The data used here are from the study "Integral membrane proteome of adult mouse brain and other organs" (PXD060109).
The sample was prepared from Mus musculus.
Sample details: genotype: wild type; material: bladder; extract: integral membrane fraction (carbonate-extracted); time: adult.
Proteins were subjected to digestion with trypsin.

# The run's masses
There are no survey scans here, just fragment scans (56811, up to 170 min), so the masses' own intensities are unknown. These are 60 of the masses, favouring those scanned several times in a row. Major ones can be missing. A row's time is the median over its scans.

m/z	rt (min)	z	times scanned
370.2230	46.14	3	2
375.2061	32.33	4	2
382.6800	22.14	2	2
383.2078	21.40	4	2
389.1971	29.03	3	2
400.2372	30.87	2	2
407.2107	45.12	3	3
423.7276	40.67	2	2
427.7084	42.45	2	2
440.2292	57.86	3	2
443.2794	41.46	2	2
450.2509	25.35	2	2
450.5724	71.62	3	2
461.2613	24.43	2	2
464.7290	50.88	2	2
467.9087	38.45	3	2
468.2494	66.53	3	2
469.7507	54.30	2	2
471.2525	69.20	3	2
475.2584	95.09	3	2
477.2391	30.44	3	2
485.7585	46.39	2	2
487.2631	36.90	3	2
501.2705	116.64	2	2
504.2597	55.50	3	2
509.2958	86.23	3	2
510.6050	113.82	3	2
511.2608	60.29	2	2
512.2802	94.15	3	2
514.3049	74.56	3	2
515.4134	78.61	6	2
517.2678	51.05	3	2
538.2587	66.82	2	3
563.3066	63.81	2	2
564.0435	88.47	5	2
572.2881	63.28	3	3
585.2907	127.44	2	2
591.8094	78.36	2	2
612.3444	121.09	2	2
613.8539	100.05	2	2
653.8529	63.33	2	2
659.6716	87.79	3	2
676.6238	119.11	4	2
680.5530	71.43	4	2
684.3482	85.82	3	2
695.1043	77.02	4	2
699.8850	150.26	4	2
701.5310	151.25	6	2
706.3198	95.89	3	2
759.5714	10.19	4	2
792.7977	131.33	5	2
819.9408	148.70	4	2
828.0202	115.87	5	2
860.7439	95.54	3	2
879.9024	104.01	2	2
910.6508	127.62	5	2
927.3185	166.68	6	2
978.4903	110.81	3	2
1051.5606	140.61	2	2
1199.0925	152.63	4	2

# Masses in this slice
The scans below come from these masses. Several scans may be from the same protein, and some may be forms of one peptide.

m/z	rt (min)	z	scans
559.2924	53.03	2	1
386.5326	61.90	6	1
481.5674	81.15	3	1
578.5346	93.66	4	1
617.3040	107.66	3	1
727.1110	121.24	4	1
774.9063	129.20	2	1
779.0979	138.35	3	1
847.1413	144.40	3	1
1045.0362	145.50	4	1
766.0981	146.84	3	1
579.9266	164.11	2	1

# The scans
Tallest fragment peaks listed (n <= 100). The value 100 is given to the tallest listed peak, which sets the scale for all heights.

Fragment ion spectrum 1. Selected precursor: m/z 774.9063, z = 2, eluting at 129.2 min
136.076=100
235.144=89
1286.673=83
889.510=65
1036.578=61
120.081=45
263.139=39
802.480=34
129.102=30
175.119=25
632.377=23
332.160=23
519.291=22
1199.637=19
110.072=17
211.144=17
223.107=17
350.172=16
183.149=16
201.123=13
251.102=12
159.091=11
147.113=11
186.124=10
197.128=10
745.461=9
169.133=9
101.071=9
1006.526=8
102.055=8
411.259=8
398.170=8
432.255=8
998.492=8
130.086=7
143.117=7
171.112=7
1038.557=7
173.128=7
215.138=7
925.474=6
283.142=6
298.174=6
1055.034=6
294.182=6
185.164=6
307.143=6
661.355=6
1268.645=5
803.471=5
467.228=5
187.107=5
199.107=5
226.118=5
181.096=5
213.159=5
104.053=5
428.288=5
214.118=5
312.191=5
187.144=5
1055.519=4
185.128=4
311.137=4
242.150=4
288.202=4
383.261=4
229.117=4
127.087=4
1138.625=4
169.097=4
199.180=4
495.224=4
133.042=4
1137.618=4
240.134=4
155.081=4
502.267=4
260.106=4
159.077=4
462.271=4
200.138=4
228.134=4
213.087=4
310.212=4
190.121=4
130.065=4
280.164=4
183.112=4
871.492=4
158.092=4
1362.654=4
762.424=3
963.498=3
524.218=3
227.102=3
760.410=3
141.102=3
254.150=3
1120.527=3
Peptide call: YVSYFSGLLSGSIR (0.99)
Assigned peaks: {"y1": 175.119, "y2": 288.202, "y4": 432.255, "y5": 519.291, "y6": 632.377, "y7": 745.461, "y8": 802.480, "y9": 889.510, "y10": 1036.578, "y11": 1199.637, "y12": 1286.673, "b2": 263.139, "b3": 350.172, "y1-NH3": 158.092, "y5-NH3": 502.267, "y9-H2O": 871.492, "b3-H2O": 332.160, "b4-H2O": 495.224, "a2": 235.144, "int(GL-CO)": 143.117, "int(VS-H2O)": 169.097, "int(GL)": 171.112, "int(LS-CO)": 173.128, "int(LS-H2O)": 183.112, "int(VS)": 187.107, "int(LS)": 201.123, "int(SY-CO)": 223.107, "int(SY)": 251.102, "int(YF-CO)": 283.142, "int(YF)": 311.137, "int(SYF)": 398.170, "Imm-F": 120.081, "Imm-Y": 136.076}

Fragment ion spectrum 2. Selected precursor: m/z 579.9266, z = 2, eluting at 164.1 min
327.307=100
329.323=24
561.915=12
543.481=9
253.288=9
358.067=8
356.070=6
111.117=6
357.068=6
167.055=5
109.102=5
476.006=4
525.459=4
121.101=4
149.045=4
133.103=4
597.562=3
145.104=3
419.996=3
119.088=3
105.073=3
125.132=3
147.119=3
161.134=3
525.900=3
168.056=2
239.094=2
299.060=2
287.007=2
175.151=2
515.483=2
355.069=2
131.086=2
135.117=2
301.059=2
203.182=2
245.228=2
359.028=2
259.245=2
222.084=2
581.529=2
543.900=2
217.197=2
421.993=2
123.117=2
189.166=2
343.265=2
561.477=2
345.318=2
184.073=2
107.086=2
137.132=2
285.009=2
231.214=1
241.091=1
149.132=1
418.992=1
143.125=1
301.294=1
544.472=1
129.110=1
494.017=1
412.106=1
Peptide call: no confident match

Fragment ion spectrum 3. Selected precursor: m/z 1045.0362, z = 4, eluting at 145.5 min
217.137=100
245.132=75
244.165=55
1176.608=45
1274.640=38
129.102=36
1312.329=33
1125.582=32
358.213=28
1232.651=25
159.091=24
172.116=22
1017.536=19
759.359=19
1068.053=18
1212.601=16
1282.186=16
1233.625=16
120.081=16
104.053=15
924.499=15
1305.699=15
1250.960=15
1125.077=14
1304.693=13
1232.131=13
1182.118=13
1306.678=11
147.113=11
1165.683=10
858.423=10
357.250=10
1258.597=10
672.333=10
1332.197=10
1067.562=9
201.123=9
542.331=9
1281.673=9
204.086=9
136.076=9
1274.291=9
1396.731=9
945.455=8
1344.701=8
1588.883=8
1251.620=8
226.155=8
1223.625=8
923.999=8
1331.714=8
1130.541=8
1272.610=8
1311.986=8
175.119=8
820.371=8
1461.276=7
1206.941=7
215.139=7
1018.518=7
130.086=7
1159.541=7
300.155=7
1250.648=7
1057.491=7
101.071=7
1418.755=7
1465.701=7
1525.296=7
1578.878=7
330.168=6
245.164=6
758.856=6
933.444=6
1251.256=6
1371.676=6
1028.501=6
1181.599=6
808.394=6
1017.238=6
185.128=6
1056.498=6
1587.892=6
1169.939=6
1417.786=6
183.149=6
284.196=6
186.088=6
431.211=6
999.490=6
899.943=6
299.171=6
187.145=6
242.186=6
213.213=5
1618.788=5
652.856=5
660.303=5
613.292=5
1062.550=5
Peptide call: MLLADQGQSWKEEVVTIDTWMQGLLKPTC[Carbamidomethyl]LYGQLPK (0.99)
Assigned peaks: {"y1": 147.113, "y2": 244.165, "y3": 357.250, "y5": 542.331, "y10": 1176.608, "y11": 1304.693, "y11++": 652.856, "y12": 1417.786, "y14": 1587.892, "y16++": 923.999, "y18++": 1067.562, "y19++": 1125.077, "y21++": 1232.131, "y22++": 1281.673, "b2": 245.132, "b3": 358.213, "b6": 672.333, "b10": 1130.541, "b13++": 758.856, "b14++": 808.394, "b31+++": 1212.601, "b33+++": 1274.291, "b34+++": 1311.986, "y1-H2O": 129.102, "y1-NH3": 130.086, "y2-H2O": 226.155, "y21-NH3++": 1223.625, "b16-NH3++": 899.943, "b24-H2O++": 1371.676, "a2": 217.137, "int(LA)": 185.128, "int(QG)": 186.088, "int(TI-CO)": 187.145, "int(VT)": 201.123, "int(TI)": 215.139, "int(LK)": 242.186, "int(GLL)": 284.196, "int(QGL)": 299.171, "int(LAD)": 300.155, "int(TID)": 330.168, "int(TIDT)": 431.211, "Imm-Q": 101.071, "Imm-M": 104.053, "Imm-Y": 136.076, "Imm-W": 159.091, "y16++ iso1": 924.499, "y19++ iso1": 1125.582, "y11 iso1": 1305.699, "b34+++ iso1": 1312.329, "y14 iso1": 1588.883}

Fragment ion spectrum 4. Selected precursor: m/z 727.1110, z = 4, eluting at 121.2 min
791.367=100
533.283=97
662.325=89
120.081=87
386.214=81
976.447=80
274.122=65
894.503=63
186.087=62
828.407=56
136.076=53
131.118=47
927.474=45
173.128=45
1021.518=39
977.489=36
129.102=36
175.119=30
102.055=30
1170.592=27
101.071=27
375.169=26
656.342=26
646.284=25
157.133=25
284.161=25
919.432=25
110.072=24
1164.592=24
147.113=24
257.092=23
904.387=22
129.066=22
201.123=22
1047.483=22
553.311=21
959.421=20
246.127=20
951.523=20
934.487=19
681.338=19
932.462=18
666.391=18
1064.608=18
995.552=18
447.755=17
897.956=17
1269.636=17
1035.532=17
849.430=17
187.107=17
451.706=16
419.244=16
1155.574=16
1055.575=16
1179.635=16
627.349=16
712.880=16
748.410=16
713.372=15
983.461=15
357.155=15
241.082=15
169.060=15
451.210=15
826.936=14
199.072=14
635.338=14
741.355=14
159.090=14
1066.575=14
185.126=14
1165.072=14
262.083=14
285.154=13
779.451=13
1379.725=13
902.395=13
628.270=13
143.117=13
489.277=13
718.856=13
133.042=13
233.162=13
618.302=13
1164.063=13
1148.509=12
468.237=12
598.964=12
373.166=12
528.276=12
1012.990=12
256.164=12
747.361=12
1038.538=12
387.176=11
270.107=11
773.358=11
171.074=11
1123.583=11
Peptide call: QVTAYNAVNNSTVSRTSASKYENMIR selected as M+1 (0.25) / GGYPGPMGPPSIPPSFRPEDELEHLTK (0.20) / something unlisted (0.55)
Another sequence also explains some of the peaks.
Assigned peaks, taking the likeliest candidate: {"y1": 175.119, "y3": 419.244, "y4": 533.283, "y5": 662.325, "y7-H2O++": 468.237, "a1": 101.071, "Imm-E": 102.055, "Imm-Y": 136.076}

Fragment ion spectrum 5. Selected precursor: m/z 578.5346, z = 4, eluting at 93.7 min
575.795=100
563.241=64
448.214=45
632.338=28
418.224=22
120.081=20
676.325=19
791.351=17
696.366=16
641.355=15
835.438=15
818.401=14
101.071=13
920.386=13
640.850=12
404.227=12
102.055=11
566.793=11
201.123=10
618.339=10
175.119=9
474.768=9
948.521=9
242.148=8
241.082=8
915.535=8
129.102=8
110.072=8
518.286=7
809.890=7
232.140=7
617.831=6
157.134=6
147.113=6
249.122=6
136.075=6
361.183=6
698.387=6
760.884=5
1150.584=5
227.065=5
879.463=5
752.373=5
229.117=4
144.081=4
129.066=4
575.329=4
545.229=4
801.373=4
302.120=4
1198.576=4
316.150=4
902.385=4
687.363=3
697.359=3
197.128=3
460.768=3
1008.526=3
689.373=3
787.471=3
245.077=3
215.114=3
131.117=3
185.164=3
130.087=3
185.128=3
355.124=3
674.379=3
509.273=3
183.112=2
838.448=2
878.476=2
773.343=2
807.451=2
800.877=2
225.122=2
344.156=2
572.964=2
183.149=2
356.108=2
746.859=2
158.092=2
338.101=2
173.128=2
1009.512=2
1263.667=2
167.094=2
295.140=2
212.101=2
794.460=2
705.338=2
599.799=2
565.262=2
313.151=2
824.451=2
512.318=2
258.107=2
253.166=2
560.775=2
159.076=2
Peptide call: no reliable match

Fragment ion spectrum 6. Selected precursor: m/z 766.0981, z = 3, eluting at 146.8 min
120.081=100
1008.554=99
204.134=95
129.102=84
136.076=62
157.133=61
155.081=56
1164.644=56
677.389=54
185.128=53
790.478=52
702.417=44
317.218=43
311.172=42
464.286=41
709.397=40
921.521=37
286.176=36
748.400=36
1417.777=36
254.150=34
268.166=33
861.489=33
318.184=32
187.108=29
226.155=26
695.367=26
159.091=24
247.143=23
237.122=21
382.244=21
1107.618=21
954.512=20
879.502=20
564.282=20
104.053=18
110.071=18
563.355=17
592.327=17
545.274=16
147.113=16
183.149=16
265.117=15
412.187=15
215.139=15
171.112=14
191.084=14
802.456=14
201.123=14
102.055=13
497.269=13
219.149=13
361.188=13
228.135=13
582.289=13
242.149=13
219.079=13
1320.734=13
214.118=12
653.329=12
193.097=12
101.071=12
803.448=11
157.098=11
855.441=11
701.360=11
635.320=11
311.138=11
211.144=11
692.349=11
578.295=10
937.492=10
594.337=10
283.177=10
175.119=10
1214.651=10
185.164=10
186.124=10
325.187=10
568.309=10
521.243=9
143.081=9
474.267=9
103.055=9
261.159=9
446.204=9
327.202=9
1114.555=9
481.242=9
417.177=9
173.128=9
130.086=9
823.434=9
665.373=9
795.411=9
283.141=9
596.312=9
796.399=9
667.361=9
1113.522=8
Peptide call: unknown

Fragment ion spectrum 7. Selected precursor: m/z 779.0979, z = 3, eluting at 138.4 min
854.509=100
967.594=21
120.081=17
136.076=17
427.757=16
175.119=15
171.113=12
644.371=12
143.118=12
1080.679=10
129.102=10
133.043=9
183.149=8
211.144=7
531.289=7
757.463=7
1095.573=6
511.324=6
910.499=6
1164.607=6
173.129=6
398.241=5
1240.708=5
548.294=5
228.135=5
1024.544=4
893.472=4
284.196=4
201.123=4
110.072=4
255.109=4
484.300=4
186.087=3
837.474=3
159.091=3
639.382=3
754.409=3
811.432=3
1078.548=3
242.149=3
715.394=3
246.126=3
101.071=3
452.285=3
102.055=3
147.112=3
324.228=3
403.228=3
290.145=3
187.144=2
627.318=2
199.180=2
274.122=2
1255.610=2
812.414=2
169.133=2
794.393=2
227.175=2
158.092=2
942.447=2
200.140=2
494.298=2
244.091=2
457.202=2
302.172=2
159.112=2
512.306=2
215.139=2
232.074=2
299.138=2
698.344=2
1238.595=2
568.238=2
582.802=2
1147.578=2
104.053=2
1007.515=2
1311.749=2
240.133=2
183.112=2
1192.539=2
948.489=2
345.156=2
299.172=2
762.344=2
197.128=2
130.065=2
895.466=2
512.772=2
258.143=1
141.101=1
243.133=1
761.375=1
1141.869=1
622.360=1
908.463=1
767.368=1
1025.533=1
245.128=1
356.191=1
Peptide call: AVLNLQDGVNAC[Carbamidomethyl]ILPLLQIDR (0.99)
Assigned peaks: {"y1": 175.119, "y2": 290.145, "y3": 403.228, "y4": 531.289, "y5": 644.371, "y6": 757.463, "y7": 854.509, "y7++": 427.757, "y8": 967.594, "y8++": 484.300, "y9": 1080.679, "y10": 1240.708, "y11": 1311.749, "b2": 171.113, "b3": 284.196, "b4": 398.241, "b5": 511.324, "b6": 639.382, "b7": 754.409, "b8": 811.432, "b9": 910.499, "b10": 1024.544, "b11": 1095.573, "b12": 1255.610, "y1-NH3": 158.092, "b5-NH3": 494.298, "b6-NH3": 622.360, "b9-NH3": 893.472, "b10-NH3": 1007.515, "b11-NH3": 1078.548, "a2": 143.118, "int(LP-CO)": 183.149, "int(NA)": 186.087, "int(IL-CO)": 199.180, "int(LN-CO)": 200.140, "int(LP)": 211.144, "int(IL)": 227.175, "int(LN)": 228.135, "int(AC[Carbamidomethyl])": 232.074, "int(LQ)": 242.149, "int(QD)": 244.091, "int(C[Carbamidomethyl]I-CO)": 246.126, "int(C[Carbamidomethyl]I)": 274.122, "int(ILP)": 324.228, "int(AC[Carbamidomethyl]I)": 345.156, "int(NLQ)": 356.191, "int(PLLQ)": 452.285, "Imm-Q": 101.071, "Imm-C(cam)": 133.043}

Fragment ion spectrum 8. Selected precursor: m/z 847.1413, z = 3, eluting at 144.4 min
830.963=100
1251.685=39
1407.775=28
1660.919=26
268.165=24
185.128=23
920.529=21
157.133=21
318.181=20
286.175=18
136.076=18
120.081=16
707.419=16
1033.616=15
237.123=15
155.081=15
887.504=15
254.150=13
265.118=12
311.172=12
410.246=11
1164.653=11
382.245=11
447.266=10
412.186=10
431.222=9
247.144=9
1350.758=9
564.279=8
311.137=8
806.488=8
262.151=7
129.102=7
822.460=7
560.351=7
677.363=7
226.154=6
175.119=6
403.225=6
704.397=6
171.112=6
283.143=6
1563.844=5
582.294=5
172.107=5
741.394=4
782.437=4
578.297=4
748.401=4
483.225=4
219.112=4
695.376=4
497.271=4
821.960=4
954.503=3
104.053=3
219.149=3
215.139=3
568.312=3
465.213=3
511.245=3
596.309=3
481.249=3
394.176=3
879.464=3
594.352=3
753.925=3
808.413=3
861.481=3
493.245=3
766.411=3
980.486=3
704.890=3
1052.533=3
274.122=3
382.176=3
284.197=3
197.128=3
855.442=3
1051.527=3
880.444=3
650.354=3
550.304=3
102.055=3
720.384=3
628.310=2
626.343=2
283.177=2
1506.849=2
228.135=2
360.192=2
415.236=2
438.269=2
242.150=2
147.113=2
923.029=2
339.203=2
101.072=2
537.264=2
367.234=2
Peptide call: ALTYFVALPGVGVSMLNVFLK[Carbamidomethyl]SR (0.90)
Assigned peaks: {"y1": 175.119, "y2": 262.151, "y3": 447.266, "y4": 560.351, "y5": 707.419, "y6": 806.488, "y7": 920.529, "y8": 1033.616, "y9": 1164.653, "y10": 1251.685, "y10++": 626.343, "y11": 1350.758, "y12": 1407.775, "y12++": 704.397, "y13": 1506.849, "y13++": 753.925, "y14++": 782.437, "y15": 1660.919, "y15++": 830.963, "y16++": 887.504, "y17++": 923.029, "b2": 185.128, "b3": 286.175, "b5": 596.309, "b6": 695.376, "b7": 766.411, "y15-H2O++": 821.960, "b3-H2O": 268.165, "b5-H2O": 578.297, "b6-H2O": 677.363, "b7-H2O": 748.401, "b8-H2O": 861.481, "a2": 157.133, "a5": 568.312, "int(PG)": 155.081, "int(VA)": 171.112, "int(LT-H2O)": 197.128, "int(LT)": 215.139, "int(FV-CO)": 219.149, "int(LN)": 228.135, "int(TY-CO)": 237.123, "int(FV)": 247.144, "int(PGV)": 254.150, "int(TY)": 265.118, "int(YF-CO)": 283.143, "int(VAL)": 284.197, "int(YF)": 311.137, "int(PGVG)": 311.172, "int(FVA)": 318.181, "int(ALPG)": 339.203, "int(LPGV)": 367.234, "int(TYF-H2O)": 394.176, "int(TYF)": 412.186, "int(PGVGVS)": 497.271, "Imm-M": 104.053, "Imm-F": 120.081, "Imm-Y": 136.076}

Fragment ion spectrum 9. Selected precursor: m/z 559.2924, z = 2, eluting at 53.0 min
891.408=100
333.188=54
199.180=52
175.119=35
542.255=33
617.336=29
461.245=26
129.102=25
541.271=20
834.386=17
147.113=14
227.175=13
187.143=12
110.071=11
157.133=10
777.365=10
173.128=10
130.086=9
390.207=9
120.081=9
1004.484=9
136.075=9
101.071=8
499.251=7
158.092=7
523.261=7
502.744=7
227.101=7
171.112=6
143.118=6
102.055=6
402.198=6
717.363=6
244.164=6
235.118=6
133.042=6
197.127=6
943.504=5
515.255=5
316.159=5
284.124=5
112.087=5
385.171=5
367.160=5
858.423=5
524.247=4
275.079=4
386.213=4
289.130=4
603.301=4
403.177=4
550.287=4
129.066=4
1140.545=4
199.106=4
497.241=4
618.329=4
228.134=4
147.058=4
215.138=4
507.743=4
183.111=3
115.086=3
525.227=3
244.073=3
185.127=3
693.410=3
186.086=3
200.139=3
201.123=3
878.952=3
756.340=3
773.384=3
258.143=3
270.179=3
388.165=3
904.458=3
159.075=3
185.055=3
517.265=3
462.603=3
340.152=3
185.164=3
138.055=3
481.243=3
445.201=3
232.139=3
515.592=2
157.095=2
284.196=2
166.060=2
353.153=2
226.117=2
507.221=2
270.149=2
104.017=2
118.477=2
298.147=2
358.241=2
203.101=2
Peptide call: LLGGC[Carbamidomethyl]GVASAGR (0.99)
Assigned peaks: {"y1": 175.119, "y2": 232.139, "y4": 390.207, "y5": 461.245, "y7": 617.336, "y8": 777.365, "y9": 834.386, "y10": 891.408, "y11": 1004.484, "y11++": 502.744, "b2": 227.175, "b3": 284.196, "y1-NH3": 158.092, "a2": 199.180, "p-H2O++": 550.287, "int(LGG)": 228.134, "int(VAS)": 258.143, "int(GGC[Carbamidomethyl])": 275.079, "int(LGGC[Carbamidomethyl])": 388.165, "Imm-R-NH3": 112.087, "Imm-C(cam)": 133.042}

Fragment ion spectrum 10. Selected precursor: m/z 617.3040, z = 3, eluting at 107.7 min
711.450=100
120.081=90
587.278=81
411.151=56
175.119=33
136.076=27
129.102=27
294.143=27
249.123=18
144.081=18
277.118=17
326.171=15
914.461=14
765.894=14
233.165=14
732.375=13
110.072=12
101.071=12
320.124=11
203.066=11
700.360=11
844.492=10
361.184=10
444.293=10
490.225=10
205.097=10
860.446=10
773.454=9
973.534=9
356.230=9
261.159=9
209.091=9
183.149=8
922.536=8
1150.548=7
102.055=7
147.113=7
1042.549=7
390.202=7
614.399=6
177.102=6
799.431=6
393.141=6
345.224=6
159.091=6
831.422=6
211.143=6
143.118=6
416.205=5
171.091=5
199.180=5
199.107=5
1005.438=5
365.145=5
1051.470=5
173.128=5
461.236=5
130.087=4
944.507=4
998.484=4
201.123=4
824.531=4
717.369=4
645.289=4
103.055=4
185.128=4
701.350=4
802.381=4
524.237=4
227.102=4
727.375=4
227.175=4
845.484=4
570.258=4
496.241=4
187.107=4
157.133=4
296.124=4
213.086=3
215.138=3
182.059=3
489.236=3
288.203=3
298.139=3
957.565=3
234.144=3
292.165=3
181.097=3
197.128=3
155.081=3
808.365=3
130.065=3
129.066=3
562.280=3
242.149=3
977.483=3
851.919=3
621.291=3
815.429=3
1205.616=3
Peptide call: FGDPLDYKDVIPEADR (0.99)
Assigned peaks: {"y1": 175.119, "y3": 361.184, "y3++": 181.097, "y4": 490.225, "y5": 587.278, "y5++": 294.143, "y6": 700.360, "y7": 799.431, "y8": 914.461, "y9": 1042.549, "y10": 1205.616, "y12++": 717.369, "y13++": 765.894, "y15++": 851.919, "b2": 205.097, "b3": 320.124, "b6": 645.289, "b9": 1051.470, "b10": 1150.548, "y5-NH3": 570.258, "a2": 177.102, "int(PEA)": 298.139, "int(DPL)": 326.171, "int(PLDY)": 489.236, "Imm-E": 102.055, "Imm-F": 120.081, "Imm-Y": 136.076}

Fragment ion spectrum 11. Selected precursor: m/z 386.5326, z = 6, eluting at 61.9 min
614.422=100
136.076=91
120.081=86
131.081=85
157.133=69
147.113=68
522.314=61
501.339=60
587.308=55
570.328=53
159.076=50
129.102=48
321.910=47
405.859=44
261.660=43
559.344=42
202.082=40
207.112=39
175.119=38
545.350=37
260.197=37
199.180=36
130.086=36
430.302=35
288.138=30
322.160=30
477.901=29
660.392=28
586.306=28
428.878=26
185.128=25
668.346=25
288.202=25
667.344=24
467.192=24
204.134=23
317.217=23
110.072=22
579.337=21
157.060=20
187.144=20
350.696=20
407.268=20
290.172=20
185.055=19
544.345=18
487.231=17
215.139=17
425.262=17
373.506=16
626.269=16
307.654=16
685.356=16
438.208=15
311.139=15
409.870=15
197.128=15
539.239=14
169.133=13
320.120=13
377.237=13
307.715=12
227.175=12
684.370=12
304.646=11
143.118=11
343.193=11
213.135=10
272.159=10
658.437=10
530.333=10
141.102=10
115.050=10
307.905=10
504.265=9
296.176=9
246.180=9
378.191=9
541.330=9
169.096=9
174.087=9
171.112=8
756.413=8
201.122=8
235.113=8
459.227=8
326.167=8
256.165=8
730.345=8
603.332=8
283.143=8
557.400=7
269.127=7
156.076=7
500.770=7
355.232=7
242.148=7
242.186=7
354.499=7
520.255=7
Peptide call: SRHEEH[Carbamidomethyl]ERPPFVAYPHLR (0.25) / SRH[Carbamidomethyl]EEHERPPFVAYPHLR (0.25) / SRHEEHE[Carbamidomethyl]RPPFVAYPHLR (0.10) / SRHEE[Carbamidomethyl]HERPPFVAYPHLR (0.10) / something unlisted (0.30)
Localization is not certain.
Assigned peaks, taking the likeliest candidate: {"y1": 175.119, "y2": 288.202, "y3": 425.262, "y3++": 213.135, "y4": 522.314, "y4++": 261.660, "y5++": 343.193, "y6": 756.413, "b8+++": 373.506, "b9+++": 405.859, "b10+++": 438.208, "b11++": 730.345, "b11+++": 487.231, "b12+++": 520.255, "y5-NH3": 668.346, "b5-H2O++": 311.139, "Imm-H": 110.072, "Imm-F": 120.081, "Imm-Y": 136.076}

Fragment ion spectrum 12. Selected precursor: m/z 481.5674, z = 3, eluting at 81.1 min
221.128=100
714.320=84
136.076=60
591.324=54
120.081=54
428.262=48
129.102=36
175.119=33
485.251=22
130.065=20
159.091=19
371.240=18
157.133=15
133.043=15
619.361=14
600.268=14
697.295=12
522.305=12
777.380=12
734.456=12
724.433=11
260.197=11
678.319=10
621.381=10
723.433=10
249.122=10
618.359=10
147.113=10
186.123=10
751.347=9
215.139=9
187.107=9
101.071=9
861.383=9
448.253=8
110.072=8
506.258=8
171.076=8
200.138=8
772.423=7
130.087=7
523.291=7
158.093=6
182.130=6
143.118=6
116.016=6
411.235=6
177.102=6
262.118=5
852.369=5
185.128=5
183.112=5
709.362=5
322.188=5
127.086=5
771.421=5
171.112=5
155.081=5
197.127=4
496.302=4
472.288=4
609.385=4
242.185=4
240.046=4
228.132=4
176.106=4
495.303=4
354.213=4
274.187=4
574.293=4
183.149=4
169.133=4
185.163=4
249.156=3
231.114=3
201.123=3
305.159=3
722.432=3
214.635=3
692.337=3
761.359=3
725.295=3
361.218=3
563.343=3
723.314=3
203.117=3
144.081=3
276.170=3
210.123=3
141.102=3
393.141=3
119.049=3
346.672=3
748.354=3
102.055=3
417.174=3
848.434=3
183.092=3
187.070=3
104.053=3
Peptide call: KFTEWC[Carbamidomethyl]YGPVR (0.99)
Assigned peaks: {"y1": 175.119, "y2": 274.187, "y3": 371.240, "y3++": 186.123, "y4": 428.262, "y4++": 214.635, "y5": 591.324, "y6": 751.347, "b2": 276.170, "b4": 506.258, "b5": 692.337, "b5++": 346.672, "b6": 852.369, "y1-NH3": 158.093, "y3-NH3": 354.213, "y4-NH3": 411.235, "y5-NH3": 574.293, "int(TEW)": 417.174, "Imm-E": 102.055, "Imm-F": 120.081, "Imm-C(cam)": 133.043, "Imm-Y": 136.076, "Imm-W": 159.091}

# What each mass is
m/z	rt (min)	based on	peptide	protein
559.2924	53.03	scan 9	LLGGC[Carbamidomethyl]GVASAGR	Tns2
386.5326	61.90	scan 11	SRHEEH[Carbamidomethyl]ERPPFVAYPHLR (only a guess)	Cox6a1, if the peptide is right
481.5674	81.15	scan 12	KFTEWC[Carbamidomethyl]YGPVR	Trpv2
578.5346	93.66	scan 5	unlabelled	-
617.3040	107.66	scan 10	FGDPLDYKDVIPEADR	Itgam
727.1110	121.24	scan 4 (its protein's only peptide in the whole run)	QVTAYNAVNNSTVSRTSASKYENMIR selected as M+1 (only a guess)	Plxna4, if the peptide is right (rests on one peptide)
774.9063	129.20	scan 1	YVSYFSGLLSGSIR	Tns2
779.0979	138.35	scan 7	AVLNLQDGVNAC[Carbamidomethyl]ILPLLQIDR	Trpv2
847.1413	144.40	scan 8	ALTYFVALPGVGVSMLNVFLK[Carbamidomethyl]SR	Cox6a1
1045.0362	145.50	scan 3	MLLADQGQSWKEEVVTIDTWMQGLLKPTC[Carbamidomethyl]LYGQLPK	Gstp1 (or a close relative)
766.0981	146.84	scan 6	unlabelled	-
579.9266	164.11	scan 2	unlabelled	-

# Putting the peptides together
- Scans 1 and 9: 2 peptides of Tensin-2 (Tns2, Q8CGB6). These scans cover residues 283-296 and 544-555 of its 1400 residues.
- Scans 7 and 12: 2 peptides of Transient receptor potential cation channel subfamily V member 2 (Trpv2, Q9WTR1). These scans cover residues 119-139 and 324-334 of its 756 residues.